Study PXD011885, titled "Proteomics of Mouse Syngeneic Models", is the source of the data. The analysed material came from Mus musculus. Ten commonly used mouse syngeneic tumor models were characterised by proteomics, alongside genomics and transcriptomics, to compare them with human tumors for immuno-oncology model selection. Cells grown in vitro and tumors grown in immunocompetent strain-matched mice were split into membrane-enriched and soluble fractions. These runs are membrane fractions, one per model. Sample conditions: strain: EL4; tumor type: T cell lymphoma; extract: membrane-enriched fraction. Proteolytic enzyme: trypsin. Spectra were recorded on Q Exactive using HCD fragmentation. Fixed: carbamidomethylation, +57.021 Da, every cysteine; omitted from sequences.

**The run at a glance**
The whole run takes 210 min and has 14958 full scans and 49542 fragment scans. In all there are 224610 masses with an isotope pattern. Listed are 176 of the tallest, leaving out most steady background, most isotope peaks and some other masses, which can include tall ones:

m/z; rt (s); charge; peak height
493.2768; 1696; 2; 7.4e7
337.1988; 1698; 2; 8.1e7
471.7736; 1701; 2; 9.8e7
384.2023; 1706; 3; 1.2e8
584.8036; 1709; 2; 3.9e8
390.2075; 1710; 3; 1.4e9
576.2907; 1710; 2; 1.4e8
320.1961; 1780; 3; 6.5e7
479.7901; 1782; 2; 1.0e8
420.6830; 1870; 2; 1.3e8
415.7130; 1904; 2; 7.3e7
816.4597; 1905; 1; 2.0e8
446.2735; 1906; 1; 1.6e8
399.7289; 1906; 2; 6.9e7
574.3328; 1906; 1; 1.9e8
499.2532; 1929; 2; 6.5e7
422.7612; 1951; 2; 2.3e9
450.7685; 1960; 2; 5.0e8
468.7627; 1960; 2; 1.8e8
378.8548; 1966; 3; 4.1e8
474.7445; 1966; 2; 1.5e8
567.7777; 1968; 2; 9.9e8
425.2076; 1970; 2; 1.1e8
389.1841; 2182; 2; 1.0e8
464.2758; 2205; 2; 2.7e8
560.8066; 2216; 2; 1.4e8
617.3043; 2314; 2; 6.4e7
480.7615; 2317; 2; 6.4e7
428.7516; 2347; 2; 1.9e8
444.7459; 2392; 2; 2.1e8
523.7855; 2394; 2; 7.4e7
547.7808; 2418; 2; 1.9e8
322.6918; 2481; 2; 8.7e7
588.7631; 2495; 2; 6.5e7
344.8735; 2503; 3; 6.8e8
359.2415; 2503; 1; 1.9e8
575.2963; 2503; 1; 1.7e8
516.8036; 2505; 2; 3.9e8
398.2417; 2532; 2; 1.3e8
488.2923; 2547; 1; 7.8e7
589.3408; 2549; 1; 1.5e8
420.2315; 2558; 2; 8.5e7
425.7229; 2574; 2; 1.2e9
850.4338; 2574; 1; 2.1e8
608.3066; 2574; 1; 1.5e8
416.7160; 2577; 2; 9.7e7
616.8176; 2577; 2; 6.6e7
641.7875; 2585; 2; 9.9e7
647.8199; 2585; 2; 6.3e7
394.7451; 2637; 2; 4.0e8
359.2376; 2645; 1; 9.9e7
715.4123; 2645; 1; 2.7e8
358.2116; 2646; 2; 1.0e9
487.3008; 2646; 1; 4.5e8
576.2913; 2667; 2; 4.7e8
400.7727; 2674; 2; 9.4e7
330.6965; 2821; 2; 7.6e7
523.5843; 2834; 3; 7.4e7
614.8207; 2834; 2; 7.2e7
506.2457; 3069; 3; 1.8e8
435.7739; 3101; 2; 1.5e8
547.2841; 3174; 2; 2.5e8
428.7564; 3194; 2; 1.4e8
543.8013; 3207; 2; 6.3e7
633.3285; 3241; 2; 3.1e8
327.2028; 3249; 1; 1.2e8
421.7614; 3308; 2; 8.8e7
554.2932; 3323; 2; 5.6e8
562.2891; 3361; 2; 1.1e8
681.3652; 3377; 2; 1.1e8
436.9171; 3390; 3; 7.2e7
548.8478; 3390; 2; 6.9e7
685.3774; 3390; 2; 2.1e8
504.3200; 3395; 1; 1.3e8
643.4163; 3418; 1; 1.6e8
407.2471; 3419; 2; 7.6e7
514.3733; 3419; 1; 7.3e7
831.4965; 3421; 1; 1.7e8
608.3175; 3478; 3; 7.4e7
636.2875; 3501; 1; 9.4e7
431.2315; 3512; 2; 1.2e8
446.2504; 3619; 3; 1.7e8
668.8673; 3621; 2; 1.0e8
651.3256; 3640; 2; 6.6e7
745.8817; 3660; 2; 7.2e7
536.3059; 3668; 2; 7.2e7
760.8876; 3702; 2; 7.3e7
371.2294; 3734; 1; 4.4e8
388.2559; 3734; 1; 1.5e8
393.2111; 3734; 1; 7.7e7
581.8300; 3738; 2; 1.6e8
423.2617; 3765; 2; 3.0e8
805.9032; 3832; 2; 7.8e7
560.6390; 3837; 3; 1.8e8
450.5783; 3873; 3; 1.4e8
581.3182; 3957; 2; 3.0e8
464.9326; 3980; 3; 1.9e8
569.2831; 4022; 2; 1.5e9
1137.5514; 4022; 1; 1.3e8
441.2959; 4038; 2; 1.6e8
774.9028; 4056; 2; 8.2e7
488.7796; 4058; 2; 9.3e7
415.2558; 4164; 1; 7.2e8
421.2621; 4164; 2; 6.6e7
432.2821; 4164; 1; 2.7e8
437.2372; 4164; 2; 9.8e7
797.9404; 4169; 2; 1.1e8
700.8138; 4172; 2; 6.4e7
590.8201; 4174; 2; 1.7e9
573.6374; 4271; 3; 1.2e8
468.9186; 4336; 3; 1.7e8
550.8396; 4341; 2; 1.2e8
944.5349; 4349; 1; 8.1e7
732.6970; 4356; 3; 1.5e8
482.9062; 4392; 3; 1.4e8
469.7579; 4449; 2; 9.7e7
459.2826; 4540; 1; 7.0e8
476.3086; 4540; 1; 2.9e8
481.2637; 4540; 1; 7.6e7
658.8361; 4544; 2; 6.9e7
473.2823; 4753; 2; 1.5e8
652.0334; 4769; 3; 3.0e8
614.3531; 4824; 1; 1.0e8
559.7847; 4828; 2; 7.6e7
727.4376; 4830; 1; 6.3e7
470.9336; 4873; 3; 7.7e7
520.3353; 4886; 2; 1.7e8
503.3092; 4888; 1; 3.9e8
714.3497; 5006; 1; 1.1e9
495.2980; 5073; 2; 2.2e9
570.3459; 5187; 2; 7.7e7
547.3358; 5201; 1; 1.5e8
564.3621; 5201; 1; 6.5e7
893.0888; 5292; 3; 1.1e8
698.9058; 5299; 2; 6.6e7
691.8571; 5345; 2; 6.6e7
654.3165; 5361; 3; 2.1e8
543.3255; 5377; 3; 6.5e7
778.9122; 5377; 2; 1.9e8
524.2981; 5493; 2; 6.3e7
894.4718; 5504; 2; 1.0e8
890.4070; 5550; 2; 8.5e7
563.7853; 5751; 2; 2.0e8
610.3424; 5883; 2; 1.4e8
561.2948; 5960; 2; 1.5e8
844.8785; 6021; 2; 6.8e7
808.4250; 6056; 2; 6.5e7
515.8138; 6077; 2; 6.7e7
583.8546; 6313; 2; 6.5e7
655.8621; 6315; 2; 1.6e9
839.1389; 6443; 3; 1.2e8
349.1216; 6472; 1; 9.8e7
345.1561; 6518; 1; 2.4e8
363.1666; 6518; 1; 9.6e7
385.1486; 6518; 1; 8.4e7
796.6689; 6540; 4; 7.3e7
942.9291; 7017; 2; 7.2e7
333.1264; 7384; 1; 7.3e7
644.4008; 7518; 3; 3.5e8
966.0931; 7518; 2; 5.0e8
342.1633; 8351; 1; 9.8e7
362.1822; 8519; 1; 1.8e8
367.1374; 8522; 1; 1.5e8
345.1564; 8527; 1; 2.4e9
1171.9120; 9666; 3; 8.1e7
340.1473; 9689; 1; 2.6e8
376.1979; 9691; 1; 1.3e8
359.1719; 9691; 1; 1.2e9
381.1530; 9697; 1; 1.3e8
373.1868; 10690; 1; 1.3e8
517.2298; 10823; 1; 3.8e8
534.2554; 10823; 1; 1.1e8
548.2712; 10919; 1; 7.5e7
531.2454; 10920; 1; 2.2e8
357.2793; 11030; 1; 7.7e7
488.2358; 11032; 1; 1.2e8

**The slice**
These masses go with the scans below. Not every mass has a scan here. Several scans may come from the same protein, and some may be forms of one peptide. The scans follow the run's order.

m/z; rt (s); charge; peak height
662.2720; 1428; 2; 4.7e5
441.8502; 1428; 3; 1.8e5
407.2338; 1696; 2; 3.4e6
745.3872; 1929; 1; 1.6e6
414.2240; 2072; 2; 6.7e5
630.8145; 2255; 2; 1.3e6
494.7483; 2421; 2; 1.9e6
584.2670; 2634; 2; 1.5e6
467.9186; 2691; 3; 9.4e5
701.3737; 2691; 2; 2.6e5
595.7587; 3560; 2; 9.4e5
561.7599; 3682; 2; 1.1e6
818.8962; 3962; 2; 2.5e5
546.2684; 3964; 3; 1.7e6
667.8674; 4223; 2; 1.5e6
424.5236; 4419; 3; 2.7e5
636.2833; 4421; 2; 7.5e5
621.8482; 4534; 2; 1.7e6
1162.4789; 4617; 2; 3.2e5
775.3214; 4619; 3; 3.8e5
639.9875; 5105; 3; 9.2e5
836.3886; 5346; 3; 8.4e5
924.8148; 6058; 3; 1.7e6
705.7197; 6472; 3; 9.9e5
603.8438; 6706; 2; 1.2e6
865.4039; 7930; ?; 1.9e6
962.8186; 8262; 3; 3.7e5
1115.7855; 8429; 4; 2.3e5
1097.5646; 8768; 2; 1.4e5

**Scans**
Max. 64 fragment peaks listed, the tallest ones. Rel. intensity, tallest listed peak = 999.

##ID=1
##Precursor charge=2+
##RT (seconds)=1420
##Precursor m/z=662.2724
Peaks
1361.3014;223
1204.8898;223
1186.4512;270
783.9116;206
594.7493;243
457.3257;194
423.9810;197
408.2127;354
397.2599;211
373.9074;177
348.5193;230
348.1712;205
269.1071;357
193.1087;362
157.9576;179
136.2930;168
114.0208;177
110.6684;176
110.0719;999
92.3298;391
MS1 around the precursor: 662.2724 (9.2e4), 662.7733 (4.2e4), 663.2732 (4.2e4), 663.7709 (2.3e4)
Peptide: HMNSAMEDSSSK (confidence 0.90)
Protein: Lysosomal-associated transmembrane protein 5 (Laptm5, Q61168)
Ions assigned: H immonium = 110.07 | b2 = 269.11 | y4 = 408.21 | y11 = 1186.45

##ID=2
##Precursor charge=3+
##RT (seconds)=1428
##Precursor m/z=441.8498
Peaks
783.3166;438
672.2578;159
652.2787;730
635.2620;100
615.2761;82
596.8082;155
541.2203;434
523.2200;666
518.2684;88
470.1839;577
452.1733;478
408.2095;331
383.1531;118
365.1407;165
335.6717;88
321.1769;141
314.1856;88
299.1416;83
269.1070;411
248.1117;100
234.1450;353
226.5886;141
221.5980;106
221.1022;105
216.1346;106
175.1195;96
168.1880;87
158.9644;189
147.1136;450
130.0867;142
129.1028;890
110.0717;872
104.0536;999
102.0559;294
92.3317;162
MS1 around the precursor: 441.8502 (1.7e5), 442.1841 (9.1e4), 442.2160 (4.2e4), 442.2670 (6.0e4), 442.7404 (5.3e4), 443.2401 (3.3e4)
Peptide: HMNSAMEDSSSK (confidence 0.99)
Protein: Lysosomal-associated transmembrane protein 5 (Laptm5, Q61168)
Ions assigned: E immonium = 102.06 | M immonium = 104.05 | H immonium = 110.07 | y1-H2O = 129.10 | y1-NH3 = 130.09 | y1 = 147.11 | y2-H2O = 216.13 | b4-H2O 2+ = 226.59 | y2 = 234.15 | b2 = 269.11 | y3 = 321.18 | b3-H2O = 365.14 | b3 = 383.15 | y4 = 408.21 | b4-H2O = 452.17 | b4 = 470.18 | b5 = 541.22 | y6 = 652.28 | b6 = 672.26 | y7 = 783.32

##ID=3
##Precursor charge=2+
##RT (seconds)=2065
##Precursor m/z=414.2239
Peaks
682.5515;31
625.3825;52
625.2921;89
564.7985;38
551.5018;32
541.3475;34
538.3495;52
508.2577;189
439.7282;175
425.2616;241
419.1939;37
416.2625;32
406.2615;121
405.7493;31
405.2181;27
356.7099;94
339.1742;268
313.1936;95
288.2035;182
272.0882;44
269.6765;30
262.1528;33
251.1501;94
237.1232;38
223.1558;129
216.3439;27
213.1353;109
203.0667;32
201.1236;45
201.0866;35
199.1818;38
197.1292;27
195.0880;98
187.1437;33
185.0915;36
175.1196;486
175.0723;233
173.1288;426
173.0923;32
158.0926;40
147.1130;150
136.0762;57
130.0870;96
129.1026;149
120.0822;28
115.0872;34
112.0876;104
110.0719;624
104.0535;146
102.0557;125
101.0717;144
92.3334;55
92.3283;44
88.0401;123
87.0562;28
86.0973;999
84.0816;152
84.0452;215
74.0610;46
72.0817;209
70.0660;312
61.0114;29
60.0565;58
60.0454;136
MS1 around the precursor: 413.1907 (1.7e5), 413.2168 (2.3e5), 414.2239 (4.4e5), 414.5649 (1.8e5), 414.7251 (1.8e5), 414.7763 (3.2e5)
Peptide: DSSLHLR (confidence 0.99)
Protein: Inositol 1,4,5-trisphosphate-gated calcium channel ITPR2 (Itpr2, Q9Z329)
Ions assigned: S immonium = 60.05 | L/I immonium = 86.10 | a1 = 88.04 | H immonium = 110.07 | R-NH3 immonium = 112.09 | y1-NH3 = 158.09 | int SL-CO = 173.13 | a2 = 175.07 | y1 = 175.12 | int SL = 201.12 | b2 = 203.07 | int LH-CO = 223.16 | int LH = 251.15 | y4 2+ = 269.68 | b3-H2O = 272.09 | y2 = 288.20 | y5 2+ = 313.19 | y6 2+ = 356.71 | precursor-H2O 2+ = 405.22 | y3 = 425.26 | y4 = 538.35 | y5 = 625.38

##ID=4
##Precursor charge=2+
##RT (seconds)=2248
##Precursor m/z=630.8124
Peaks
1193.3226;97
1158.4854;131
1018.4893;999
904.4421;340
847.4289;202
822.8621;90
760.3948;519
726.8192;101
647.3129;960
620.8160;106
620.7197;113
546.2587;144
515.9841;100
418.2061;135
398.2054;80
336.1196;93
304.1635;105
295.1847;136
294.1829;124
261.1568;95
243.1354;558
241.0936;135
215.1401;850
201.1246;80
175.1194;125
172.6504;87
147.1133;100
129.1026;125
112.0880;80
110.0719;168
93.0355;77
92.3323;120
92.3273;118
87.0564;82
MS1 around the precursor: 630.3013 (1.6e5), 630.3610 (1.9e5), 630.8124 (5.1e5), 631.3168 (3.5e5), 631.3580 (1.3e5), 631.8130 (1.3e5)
Peptide: LENGSITQNER (confidence 0.90)
Protein: Inositol 1,4,5-trisphosphate-gated calcium channel ITPR2 (Itpr2, Q9Z329)
Ions assigned: N immonium = 87.06 | R-NH3 immonium = 112.09 | y1 = 175.12 | int SI = 201.12 | a2 = 215.14 | b2 = 243.14 | y2 = 304.16 | y3 = 418.21 | y4 = 546.26 | y5 = 647.31 | y6 = 760.39 | y7 = 847.43 | y8 = 904.44 | y9 = 1018.49

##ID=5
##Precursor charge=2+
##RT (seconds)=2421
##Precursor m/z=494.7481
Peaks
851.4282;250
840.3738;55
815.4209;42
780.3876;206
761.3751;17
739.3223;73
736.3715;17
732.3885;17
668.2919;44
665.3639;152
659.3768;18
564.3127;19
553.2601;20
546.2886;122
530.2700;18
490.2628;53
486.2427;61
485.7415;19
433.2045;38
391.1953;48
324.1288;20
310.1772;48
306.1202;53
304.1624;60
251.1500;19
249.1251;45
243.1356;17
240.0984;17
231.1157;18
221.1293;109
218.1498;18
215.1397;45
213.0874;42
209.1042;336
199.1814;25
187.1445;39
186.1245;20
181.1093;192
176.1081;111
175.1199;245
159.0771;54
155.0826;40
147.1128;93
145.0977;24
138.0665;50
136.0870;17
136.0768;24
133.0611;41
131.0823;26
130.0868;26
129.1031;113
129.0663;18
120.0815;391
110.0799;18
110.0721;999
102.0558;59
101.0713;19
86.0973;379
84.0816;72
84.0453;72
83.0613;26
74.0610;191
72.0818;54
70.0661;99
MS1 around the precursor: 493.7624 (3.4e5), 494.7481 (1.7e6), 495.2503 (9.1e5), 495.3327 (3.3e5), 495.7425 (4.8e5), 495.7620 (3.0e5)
Peptide: HADTFLER (confidence 0.99)
Protein: Inositol 1,4,5-trisphosphate-gated calcium channel ITPR2 (Itpr2, Q9Z329)
Ions assigned: T immonium = 74.06 | E-H2O immonium = 84.05 | L/I immonium = 86.10 | E immonium = 102.06 | H immonium = 110.07 | F immonium = 120.08 | y1 = 175.12 | a2 = 181.11 | b2 = 209.10 | int LE-CO = 215.14 | int TF-CO = 221.13 | int TF-H2O = 231.12 | int LE = 243.14 | int TF = 249.13 | y2 = 304.16 | b3-H2O = 306.12 | b3 = 324.13 | precursor-H2O 2+ = 485.74 | y4 = 564.31 | y5 = 665.36 | y6 = 780.39 | y7 = 851.43

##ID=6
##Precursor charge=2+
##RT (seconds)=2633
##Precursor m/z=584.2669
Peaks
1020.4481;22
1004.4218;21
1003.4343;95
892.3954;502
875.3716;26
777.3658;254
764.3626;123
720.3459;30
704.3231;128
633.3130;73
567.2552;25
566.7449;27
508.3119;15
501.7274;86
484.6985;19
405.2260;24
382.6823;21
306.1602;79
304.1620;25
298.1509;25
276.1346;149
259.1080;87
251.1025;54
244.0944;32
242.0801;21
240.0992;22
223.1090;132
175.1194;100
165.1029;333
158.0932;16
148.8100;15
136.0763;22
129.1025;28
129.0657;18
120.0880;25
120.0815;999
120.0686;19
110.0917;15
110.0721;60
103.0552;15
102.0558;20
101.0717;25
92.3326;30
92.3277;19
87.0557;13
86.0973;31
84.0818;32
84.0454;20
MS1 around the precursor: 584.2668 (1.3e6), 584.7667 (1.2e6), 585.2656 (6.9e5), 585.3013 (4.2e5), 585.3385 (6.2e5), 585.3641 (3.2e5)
Peptide: FQDGSNNVMR (confidence 0.99)
Protein: Inositol 1,4,5-trisphosphate-gated calcium channel ITPR2 (Itpr2, Q9Z329)
Ions assigned: Q-NH3 immonium = 84.05 | N immonium = 87.06 | Q immonium = 101.07 | F immonium = 120.08 | y1-NH3 = 158.09 | y1 = 175.12 | int QD = 244.09 | b2-NH3 = 259.11 | b2 = 276.13 | y2 = 306.16 | y3 = 405.23 | y9-H2O 2+ = 501.73 | y5 = 633.31 | y6 = 720.35 | y7 = 777.37 | y8-NH3 = 875.37 | y8 = 892.40 | y9-NH3 = 1003.43 | y9 = 1020.45

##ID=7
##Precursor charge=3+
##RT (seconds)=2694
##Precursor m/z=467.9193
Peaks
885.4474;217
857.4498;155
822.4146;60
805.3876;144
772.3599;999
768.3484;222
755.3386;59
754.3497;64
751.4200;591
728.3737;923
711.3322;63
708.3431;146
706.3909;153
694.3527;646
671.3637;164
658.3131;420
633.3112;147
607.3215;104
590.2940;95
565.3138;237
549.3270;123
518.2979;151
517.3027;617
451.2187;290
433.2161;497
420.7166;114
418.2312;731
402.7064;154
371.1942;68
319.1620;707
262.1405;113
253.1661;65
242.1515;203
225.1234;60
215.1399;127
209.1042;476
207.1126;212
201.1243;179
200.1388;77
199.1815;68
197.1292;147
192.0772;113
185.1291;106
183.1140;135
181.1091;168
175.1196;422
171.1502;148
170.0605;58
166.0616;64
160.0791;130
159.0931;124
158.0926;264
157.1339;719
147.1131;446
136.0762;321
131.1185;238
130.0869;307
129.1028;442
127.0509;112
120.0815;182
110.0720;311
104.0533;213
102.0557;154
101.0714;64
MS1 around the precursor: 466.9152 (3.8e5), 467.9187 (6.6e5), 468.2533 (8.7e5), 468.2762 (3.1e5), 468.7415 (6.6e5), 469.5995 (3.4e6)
Peptide: LRSEGDNIVVGDK (confidence 0.99)
Protein: Inositol 1,4,5-trisphosphate-gated calcium channel ITPR2 (Itpr2, Q9Z329)
Ions assigned: E immonium = 102.06 | y1-H2O = 129.10 | y1-NH3 = 130.09 | y1 = 147.11 | b2-NH3 = 253.17 | y2 = 262.14 | y3 = 319.16 | int VVGD = 371.19 | y4 = 418.23 | y5 = 517.30 | b6 = 658.31 | b7-H2O = 754.35 | b7-NH3 = 755.34 | b7 = 772.36 | a8 = 857.45 | b8 = 885.45

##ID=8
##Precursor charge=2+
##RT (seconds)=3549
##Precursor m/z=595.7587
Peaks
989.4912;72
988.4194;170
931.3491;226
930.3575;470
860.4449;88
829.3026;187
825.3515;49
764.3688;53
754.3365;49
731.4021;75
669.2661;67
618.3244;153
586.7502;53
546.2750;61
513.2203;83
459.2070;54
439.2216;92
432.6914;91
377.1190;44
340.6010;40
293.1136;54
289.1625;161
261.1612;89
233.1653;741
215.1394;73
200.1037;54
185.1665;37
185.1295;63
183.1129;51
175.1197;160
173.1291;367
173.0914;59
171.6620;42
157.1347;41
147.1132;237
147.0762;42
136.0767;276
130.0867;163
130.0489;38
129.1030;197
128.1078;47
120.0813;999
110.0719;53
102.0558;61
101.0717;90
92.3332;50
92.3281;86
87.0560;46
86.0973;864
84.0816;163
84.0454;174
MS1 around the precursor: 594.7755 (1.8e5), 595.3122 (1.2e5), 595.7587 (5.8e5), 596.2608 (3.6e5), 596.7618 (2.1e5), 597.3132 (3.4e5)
Peptide: FLTCDDYEK (confidence 0.99)
Protein: Inositol 1,4,5-trisphosphate-gated calcium channel ITPR2 (Itpr2, Q9Z329)
Ions assigned: E-H2O immonium = 84.05 | K-NH3 immonium = 84.08 | L/I immonium = 86.10 | E immonium = 102.06 | F immonium = 120.08 | y1-H2O = 129.10 | y1-NH3 = 130.09 | Y immonium = 136.08 | y1 = 147.11 | int LT = 215.14 | a2 = 233.17 | b2 = 261.16 | int YE = 293.11 | y3 = 439.22 | y8-H2O 2+ = 513.22 | precursor-H2O 2+ = 586.75 | y5 = 669.27 | y6 = 829.30 | y7 = 930.36
Apparently also in the isolation window: VTEELLTDNR [z=2] - y1 = 175.12 | y2 = 289.16 | b4 = 459.21 | y5 = 618.32 | y7 = 860.44 | y8 = 989.49

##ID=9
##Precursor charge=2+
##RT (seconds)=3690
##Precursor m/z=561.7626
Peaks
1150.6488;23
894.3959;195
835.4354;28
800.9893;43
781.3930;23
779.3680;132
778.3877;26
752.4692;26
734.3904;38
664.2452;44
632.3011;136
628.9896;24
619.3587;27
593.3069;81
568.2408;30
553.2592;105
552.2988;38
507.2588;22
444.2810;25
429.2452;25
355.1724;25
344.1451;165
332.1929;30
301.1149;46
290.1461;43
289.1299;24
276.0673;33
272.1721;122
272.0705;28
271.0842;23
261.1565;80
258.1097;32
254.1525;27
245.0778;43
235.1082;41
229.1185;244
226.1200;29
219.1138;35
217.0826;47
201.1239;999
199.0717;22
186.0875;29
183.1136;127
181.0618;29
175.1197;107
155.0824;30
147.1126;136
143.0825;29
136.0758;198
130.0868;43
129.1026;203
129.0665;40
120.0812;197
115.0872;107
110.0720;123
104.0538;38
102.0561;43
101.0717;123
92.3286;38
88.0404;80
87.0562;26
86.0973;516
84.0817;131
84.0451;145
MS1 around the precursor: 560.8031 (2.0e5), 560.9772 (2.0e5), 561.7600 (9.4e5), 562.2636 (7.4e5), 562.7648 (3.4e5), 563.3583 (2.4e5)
Peptide: DLDFANDANK (confidence 0.90)
Protein: Inositol 1,4,5-trisphosphate-gated calcium channel ITPR2 (Itpr2, Q9Z329)
Ions assigned: K-NH3 immonium = 84.08 | L/I immonium = 86.10 | N immonium = 87.06 | a1 = 88.04 | F immonium = 120.08 | y1-H2O = 129.10 | y1-NH3 = 130.09 | y1 = 147.11 | int AN = 186.09 | a2 = 201.12 | int FA = 219.11 | b2 = 229.12 | y2 = 261.16 | int AND = 301.11 | y3 = 332.19 | b3 = 344.15 | y6 = 632.30 | y7 = 779.37 | y8 = 894.40

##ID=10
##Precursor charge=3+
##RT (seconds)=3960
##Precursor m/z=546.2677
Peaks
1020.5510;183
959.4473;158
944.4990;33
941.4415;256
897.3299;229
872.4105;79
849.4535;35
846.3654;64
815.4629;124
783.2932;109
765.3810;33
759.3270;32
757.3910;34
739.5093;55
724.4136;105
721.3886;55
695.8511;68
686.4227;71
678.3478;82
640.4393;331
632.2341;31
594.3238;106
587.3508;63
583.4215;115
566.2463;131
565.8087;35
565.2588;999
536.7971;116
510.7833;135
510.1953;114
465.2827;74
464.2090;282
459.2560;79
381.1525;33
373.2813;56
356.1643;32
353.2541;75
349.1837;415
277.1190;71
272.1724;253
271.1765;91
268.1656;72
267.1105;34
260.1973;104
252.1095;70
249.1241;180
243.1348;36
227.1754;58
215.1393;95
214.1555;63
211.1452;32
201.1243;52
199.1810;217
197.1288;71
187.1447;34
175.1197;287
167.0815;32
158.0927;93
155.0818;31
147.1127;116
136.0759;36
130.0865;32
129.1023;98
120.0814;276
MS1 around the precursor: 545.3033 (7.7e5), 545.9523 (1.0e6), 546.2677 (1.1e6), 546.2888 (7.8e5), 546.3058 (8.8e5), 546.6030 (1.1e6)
Peptide: ITIHEYDSITDSSR (confidence 0.99)
Protein: Inositol 1,4,5-trisphosphate-gated calcium channel ITPR2 (Itpr2, Q9Z329)
Ions assigned: Y immonium = 136.08 | y1-NH3 = 158.09 | y1 = 175.12 | a2 = 187.14 | b2-H2O = 197.13 | int SI = 201.12 | b2 = 215.14 | int HE = 267.11 | y3 = 349.18 | y4 = 464.21 | b4 = 465.28 | y5 = 565.26 | b5 = 594.32 | y6 = 678.35 | b6 = 757.39 | y7 = 765.38 | b7 = 872.41 | b8-H2O = 941.44 | b8 = 959.45
Apparently also in the isolation window: HNEETGDNVGPLIIK [z=3] - y1 = 147.11 | b2 = 252.11 | y2 = 260.20 | y3 = 373.28 | b3 = 381.15 | b4 = 510.20 | y5 = 583.42 | y6 = 640.44 | y7 = 739.51 | b7 = 783.29 | b8 = 897.33

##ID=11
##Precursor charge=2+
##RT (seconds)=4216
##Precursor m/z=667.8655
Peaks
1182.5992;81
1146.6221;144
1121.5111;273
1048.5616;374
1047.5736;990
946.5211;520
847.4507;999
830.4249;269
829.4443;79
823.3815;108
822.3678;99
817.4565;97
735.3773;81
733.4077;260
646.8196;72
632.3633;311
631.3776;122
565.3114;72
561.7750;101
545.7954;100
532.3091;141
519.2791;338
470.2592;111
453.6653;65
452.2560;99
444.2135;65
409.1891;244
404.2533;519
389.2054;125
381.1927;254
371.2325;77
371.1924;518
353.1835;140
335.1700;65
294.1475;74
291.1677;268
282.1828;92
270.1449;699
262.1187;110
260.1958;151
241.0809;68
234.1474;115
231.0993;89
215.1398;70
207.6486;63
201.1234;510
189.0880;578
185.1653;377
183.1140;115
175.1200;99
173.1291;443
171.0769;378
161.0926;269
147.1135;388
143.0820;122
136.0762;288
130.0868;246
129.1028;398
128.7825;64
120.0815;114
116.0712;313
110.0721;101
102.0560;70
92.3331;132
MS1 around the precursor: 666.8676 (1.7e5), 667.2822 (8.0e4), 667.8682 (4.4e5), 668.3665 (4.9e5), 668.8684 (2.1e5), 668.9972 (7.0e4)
Peptide: STVTVNTIDLGSK (confidence 0.99)
Protein: Inositol 1,4,5-trisphosphate-gated calcium channel ITPR2 (Itpr2, Q9Z329)
Ions assigned: y1-H2O = 129.10 | y1-NH3 = 130.09 | y1 = 147.11 | a2 = 161.09 | b2-H2O = 171.08 | int TV-CO = 173.13 | int TV-H2O = 183.11 | b2 = 189.09 | int TV = 201.12 | int TI = 215.14 | y2 = 234.15 | b3-H2O = 270.14 | y3 = 291.17 | b4-H2O = 371.19 | b4 = 389.21 | y4 = 404.25 | int NTID = 444.21 | b5-H2O = 470.26 | y5 = 519.28 | y11-NH3 2+ = 565.31 | y6 = 632.36 | y7 = 733.41 | y8-H2O = 829.44 | y8-NH3 = 830.42 | y8 = 847.45 | y9 = 946.52 | y10 = 1047.57

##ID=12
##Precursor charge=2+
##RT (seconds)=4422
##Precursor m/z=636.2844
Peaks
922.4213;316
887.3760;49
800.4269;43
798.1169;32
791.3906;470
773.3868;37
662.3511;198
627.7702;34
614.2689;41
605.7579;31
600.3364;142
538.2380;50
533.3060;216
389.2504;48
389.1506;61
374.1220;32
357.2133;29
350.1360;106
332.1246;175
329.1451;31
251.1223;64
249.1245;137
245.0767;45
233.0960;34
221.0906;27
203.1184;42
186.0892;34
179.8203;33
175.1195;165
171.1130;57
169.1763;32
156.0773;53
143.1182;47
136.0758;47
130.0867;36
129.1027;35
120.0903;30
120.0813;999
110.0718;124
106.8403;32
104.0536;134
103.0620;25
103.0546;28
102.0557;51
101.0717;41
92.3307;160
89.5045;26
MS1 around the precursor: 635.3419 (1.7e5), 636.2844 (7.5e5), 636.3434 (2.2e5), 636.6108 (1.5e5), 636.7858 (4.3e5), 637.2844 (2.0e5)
Peptide: DSFMEEGSTLR (confidence 0.99)
Protein: Inositol 1,4,5-trisphosphate-gated calcium channel ITPR2 (Itpr2, Q9Z329)
Ions assigned: E immonium = 102.06 | M immonium = 104.05 | F immonium = 120.08 | y1 = 175.12 | b3-H2O = 332.12 | b3 = 350.14 | y3 = 389.25 | y5 = 533.31 | precursor-NH3 2+ = 627.77 | y6 = 662.35 | y7-H2O = 773.39 | y7 = 791.39

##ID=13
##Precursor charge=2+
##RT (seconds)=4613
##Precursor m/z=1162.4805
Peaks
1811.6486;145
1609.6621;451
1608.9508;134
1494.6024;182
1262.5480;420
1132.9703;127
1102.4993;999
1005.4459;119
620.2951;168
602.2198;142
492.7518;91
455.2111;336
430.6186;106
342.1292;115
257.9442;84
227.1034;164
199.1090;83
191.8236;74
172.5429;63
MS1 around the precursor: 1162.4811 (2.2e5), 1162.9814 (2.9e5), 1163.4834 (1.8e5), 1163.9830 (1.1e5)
Peptide: EMDPEIDTMCPGQEAGSAEEK (confidence 0.90)
Protein: Inositol 1,4,5-trisphosphate-gated calcium channel ITPR2 (Itpr2, Q9Z329)
Ions assigned: int PE-CO = 199.11 | int PE = 227.10 | b5 = 602.22 | y6 = 620.30 | y10 = 1005.45 | y11 = 1102.50 | y12 = 1262.55 | y14 = 1494.60 | y15 = 1609.66

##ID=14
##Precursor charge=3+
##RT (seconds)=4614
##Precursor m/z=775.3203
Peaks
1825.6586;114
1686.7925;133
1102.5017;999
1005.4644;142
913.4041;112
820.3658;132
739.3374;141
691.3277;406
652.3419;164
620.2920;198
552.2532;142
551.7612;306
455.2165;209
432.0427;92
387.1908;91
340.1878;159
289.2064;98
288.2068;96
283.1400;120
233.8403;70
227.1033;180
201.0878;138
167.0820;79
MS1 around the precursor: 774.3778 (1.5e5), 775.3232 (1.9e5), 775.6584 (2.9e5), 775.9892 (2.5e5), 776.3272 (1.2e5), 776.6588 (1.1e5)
The same neutral mass as scan 13, in a different charge state and at about the same time. Shared peaks include scan 13's y6, y10 and y11.
Peptide: EMDPEIDTMCPGQEAGSAEEK (confidence 0.90)
Protein: Inositol 1,4,5-trisphosphate-gated calcium channel ITPR2 (Itpr2, Q9Z329)
Ions assigned: int EA = 201.09 | int PE = 227.10 | int PGQ = 283.14 | int PEI = 340.19 | y3-H2O = 387.19 | int DPEI = 455.22 | y11 2+ = 551.76 | y6 = 620.29 | y7 = 691.33 | y8 = 820.37 | y10 = 1005.46 | y11 = 1102.50

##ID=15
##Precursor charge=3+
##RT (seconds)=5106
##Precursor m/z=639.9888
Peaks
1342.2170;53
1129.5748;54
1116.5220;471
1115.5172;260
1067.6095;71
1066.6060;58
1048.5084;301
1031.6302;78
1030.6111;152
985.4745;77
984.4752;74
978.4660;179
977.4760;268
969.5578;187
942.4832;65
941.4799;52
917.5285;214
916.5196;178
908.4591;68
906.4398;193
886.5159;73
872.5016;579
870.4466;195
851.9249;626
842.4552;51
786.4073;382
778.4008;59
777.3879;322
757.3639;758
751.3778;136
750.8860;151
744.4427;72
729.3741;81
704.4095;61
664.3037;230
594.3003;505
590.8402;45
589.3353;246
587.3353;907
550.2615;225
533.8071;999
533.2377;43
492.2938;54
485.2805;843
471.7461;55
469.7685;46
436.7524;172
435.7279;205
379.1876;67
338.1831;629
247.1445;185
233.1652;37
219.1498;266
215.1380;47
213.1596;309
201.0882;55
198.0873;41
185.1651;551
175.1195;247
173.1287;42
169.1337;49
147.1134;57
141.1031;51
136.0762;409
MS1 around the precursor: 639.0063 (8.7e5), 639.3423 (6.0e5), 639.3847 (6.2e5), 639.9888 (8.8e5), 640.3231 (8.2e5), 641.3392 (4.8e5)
Peptide: HLATGNYLAAELNPDYR (confidence 0.99)
Protein: Inositol 1,4,5-trisphosphate-gated calcium channel ITPR2 (Itpr2, Q9Z329)
Ions assigned: Y immonium = 136.08 | y1 = 175.12 | y2 = 338.18 | b7 2+ = 379.19 | b8 2+ = 435.73 | y4-NH3 = 533.24 | y4 = 550.26 | b6 = 594.30 | y5 = 664.30 | a7 = 729.37 | b7 = 757.36 | y6 = 777.39 | a8 = 842.46 | b8 = 870.45 | y7 = 906.44 | b9 = 941.48 | y8 = 977.48 | y9 = 1048.51

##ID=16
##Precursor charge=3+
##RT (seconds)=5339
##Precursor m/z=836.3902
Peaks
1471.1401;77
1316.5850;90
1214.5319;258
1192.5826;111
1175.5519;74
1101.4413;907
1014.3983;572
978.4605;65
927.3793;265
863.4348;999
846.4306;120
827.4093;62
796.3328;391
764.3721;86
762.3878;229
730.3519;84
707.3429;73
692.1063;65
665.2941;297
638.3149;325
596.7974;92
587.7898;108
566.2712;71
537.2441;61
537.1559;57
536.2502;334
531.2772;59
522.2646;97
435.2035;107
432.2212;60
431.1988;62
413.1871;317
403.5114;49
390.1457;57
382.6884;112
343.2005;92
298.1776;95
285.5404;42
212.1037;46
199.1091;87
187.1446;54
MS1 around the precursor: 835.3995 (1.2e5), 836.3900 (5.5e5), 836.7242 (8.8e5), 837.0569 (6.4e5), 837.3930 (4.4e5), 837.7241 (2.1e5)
Peptide: TPVTGNHGVPTMTLSSMMETCQK (confidence 0.99)
Protein: Inositol 1,4,5-trisphosphate-gated calcium channel ITPR2 (Itpr2, Q9Z329)
Ions assigned: b2 = 199.11 | b3 = 298.18 | b8 2+ = 382.69 | int TCQ = 390.15 | int PTMT = 431.20 | b9 2+ = 432.22 | y3 = 435.20 | b11-H2O 2+ = 522.26 | b11 2+ = 531.28 | y4 = 536.25 | b12-H2O 2+ = 587.79 | b12 2+ = 596.80 | b13-H2O 2+ = 638.31 | y5 = 665.29 | b7 = 707.34 | b8 = 764.37 | y6 = 796.33 | b9 = 863.43 | y7 = 927.38 | y8 = 1014.40 | y9 = 1101.44 | b12-NH3 = 1175.55 | b12 = 1192.58 | y10 = 1214.53

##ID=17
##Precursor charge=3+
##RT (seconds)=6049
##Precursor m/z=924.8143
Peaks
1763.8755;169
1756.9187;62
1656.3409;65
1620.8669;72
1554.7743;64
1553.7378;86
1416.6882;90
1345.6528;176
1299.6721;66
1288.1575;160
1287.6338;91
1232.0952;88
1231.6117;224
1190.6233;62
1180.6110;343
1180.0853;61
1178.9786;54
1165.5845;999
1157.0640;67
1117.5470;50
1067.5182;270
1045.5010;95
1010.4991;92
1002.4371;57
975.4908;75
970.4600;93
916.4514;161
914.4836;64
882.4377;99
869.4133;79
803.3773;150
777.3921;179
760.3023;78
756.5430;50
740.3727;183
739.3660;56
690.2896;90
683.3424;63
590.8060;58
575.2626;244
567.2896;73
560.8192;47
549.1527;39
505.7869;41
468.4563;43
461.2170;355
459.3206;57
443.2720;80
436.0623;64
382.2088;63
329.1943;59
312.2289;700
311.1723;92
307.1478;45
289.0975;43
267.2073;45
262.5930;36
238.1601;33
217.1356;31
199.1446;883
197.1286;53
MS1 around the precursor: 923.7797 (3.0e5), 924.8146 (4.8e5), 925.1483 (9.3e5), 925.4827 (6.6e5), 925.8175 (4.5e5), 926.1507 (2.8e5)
Peptide: VVLMPVNAGQPLHASNVELLDNPGCK (confidence 0.99)
Protein: Inositol 1,4,5-trisphosphate-gated calcium channel ITPR2 (Itpr2, Q9Z329)
Ions assigned: int PV = 197.13 | b2 = 199.14 | y2 = 307.15 | int PVN = 311.17 | b3 = 312.23 | int PVNA = 382.21 | b4 = 443.27 | y4 = 461.22 | int PVNAGQ = 567.29 | y5 = 575.26 | y6 = 690.29 | y7 = 803.38 | y16 2+ = 882.44 | y8 = 916.45 | y19 2+ = 1010.50 | y9 = 1045.50 | y20 2+ = 1067.52 | y22-NH3 2+ = 1157.06 | y22 2+ = 1165.58 | y24 2+ = 1287.63 | y12 = 1345.65 | y13 = 1416.69 | y14 = 1553.74 | y16 = 1763.88

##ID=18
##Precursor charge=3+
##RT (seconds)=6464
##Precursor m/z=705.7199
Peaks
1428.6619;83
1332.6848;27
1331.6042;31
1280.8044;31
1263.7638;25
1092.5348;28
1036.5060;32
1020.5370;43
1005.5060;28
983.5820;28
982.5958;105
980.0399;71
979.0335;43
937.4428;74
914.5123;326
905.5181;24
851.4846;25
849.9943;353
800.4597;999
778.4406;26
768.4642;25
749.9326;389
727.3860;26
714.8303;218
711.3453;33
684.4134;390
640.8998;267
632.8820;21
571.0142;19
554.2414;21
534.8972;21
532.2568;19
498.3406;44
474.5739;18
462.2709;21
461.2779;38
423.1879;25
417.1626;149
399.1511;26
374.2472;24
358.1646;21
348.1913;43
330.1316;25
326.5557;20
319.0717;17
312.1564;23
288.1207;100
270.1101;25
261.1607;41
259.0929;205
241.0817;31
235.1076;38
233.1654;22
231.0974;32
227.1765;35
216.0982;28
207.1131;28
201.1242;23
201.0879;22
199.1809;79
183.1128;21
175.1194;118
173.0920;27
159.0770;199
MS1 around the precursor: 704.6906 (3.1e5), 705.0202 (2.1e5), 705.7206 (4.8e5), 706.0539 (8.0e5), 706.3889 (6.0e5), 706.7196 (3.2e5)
Peptide: SAEEVTMSPAITIMRPILR (confidence 0.99)
Protein: Inositol 1,4,5-trisphosphate-gated calcium channel ITPR2 (Itpr2, Q9Z329)
Ions assigned: b2 = 159.08 | int AE-CO = 173.09 | y1 = 175.12 | int VT-H2O = 183.11 | int IL-CO = 199.18 | int AE = 201.09 | int VT = 201.12 | int IL = 227.18 | int EE-CO = 231.10 | int EE-H2O = 241.08 | int EE = 259.09 | b3-H2O = 270.11 | b3 = 288.12 | int AEE = 330.13 | int EEV = 358.16 | b4-H2O = 399.15 | b4 = 417.16 | y4 = 498.34 | y11 2+ = 640.90 | y12 2+ = 684.41 | y13 2+ = 749.93 | y6-NH3 = 768.46 | y14 2+ = 800.46 | y15 2+ = 849.99 | y16-H2O 2+ = 905.52 | y16 2+ = 914.51 | y17 2+ = 979.03 | y8-NH3 = 982.60 | y11-NH3 = 1263.76

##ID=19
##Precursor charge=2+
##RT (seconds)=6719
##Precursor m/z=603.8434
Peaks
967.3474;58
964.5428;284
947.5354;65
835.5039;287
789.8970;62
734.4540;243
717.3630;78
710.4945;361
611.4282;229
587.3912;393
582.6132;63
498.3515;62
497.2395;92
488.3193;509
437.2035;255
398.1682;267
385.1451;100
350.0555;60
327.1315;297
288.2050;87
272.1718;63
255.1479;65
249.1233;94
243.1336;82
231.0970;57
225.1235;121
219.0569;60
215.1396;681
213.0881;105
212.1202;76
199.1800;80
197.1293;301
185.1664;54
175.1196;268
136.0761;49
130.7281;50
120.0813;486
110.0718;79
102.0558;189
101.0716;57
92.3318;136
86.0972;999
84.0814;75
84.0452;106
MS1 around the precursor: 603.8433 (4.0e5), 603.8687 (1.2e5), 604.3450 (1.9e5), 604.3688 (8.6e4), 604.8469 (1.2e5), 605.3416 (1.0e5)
Peptide: EIETFVSLLR (confidence 0.99)
Protein: Inositol 1,4,5-trisphosphate-gated calcium channel ITPR2 (Itpr2, Q9Z329)
Ions assigned: E-H2O immonium = 84.05 | L/I immonium = 86.10 | a1 = 102.06 | F immonium = 120.08 | y1 = 175.12 | int ET-H2O = 213.09 | a2 = 215.14 | b2-H2O = 225.12 | int ET = 231.10 | b2 = 243.13 | int TF = 249.12 | y2 = 288.21 | y4 = 488.32 | y5 = 587.39 | y6 = 734.45 | y7 = 835.50 | y8-NH3 = 947.54 | y8 = 964.54

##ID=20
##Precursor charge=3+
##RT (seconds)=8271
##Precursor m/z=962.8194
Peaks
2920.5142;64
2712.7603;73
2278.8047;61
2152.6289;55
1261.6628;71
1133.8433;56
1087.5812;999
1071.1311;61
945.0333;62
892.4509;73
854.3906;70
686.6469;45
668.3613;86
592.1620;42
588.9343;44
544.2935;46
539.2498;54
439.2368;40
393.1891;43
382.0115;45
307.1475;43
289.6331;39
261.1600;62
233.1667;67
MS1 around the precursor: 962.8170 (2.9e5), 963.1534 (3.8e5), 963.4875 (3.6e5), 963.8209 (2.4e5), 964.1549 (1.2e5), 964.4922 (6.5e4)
Peptide: FLDYLSDLCVSNSTAIPVTQELICK (confidence 0.60)
Protein: Inositol 1,4,5-trisphosphate-gated calcium channel ITPR2 (Itpr2, Q9Z329), if the peptide is right
Ions assigned: a2 = 233.17 | b2 = 261.16 | b4 = 539.25 | y9 2+ = 544.29 | int PVTQEL = 668.36 | b7 = 854.39 | y9 = 1087.58

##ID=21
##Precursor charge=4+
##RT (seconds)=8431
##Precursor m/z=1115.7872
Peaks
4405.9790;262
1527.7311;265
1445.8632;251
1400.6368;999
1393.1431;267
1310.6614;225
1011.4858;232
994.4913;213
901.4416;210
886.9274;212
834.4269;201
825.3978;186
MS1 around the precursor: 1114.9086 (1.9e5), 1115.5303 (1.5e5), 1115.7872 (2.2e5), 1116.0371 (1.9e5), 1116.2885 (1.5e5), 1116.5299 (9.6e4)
Peptide: LVSMQVENPMESSILPDDIDDEEVWLYWIDSNKEPHGK isolated at M+2 (confidence 0.60)
Protein: Inositol 1,4,5-trisphosphate-gated calcium channel ITPR2 (Itpr2, Q9Z329), if the peptide is right
Ions assigned: y14 2+ = 886.93 | b8 = 901.44 | y9 = 1011.49 | y11 = 1310.66 | y23 2+ = 1400.64 | b14-H2O = 1527.73

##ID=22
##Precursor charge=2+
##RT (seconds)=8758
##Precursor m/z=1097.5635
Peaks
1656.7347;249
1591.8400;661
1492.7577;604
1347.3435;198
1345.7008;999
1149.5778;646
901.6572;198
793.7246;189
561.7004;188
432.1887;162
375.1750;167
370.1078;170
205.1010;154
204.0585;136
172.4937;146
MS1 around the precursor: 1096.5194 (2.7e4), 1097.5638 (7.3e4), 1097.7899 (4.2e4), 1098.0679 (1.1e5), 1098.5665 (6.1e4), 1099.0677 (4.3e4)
Peptide: TMEQIVFPVPNICEFLTR (confidence 0.60)
Protein: Inositol 1,4,5-trisphosphate-gated calcium channel ITPR2 (Itpr2, Q9Z329), if the peptide is right
Ions assigned: a2 = 205.10 | y9 = 1149.58 | y11 = 1345.70 | y12 = 1492.76 | y13 = 1591.84

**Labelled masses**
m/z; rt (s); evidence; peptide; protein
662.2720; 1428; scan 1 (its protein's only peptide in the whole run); HMNSAMEDSSSK; Laptm5 (rests on one peptide)
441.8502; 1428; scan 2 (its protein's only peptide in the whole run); HMNSAMEDSSSK; Laptm5 (rests on one peptide)
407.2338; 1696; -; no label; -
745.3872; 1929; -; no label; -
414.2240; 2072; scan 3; DSSLHLR; Itpr2
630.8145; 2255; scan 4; LENGSITQNER; Itpr2
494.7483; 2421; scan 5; HADTFLER; Itpr2
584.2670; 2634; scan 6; FQDGSNNVMR; Itpr2
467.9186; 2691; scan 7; LRSEGDNIVVGDK; Itpr2
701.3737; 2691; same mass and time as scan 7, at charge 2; LRSEGDNIVVGDK; Itpr2
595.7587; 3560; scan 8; FLTCDDYEK; Itpr2
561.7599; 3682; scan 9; DLDFANDANK; Itpr2
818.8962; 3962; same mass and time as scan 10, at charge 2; ITIHEYDSITDSSR; Itpr2
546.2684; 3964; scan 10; ITIHEYDSITDSSR; Itpr2
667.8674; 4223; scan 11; STVTVNTIDLGSK; Itpr2
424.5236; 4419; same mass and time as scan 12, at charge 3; DSFMEEGSTLR; Itpr2
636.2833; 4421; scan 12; DSFMEEGSTLR; Itpr2
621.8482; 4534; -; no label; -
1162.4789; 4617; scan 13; EMDPEIDTMCPGQEAGSAEEK; Itpr2
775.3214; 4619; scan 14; EMDPEIDTMCPGQEAGSAEEK; Itpr2
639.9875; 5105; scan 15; HLATGNYLAAELNPDYR; Itpr2
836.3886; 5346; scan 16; TPVTGNHGVPTMTLSSMMETCQK; Itpr2
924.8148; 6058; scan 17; VVLMPVNAGQPLHASNVELLDNPGCK; Itpr2
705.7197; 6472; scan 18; SAEEVTMSPAITIMRPILR; Itpr2
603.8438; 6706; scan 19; EIETFVSLLR; Itpr2
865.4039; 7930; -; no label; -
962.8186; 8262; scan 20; FLDYLSDLCVSNSTAIPVTQELICK (uncertain); Itpr2, if the peptide is right
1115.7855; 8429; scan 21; LVSMQVENPMESSILPDDIDDEEVWLYWIDSNKEPHGK isolated at M+2 (uncertain); Itpr2, if the peptide is right
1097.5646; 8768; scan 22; TMEQIVFPVPNICEFLTR (uncertain); Itpr2, if the peptide is right

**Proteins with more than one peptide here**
- Scans 3, 4, 5, 6, 7, 8, 9, 10, 11, 12, 13, 14, 15, 16, 17, 18 and 19: 16 peptides of Inositol 1,4,5-trisphosphate-gated calcium channel ITPR2 (Itpr2, Q9Z329). These scans cover residues 169-207, 250-258, 307-323, 441-450, 459-469, 614-623, 811-824, 910-919, 1470-1477, 1686-1696, 1823-1835, 1854-1860, 1884-1923 and 2432-2454 of its 2701 residues. Scans 20, 21 and 22 may belong here too.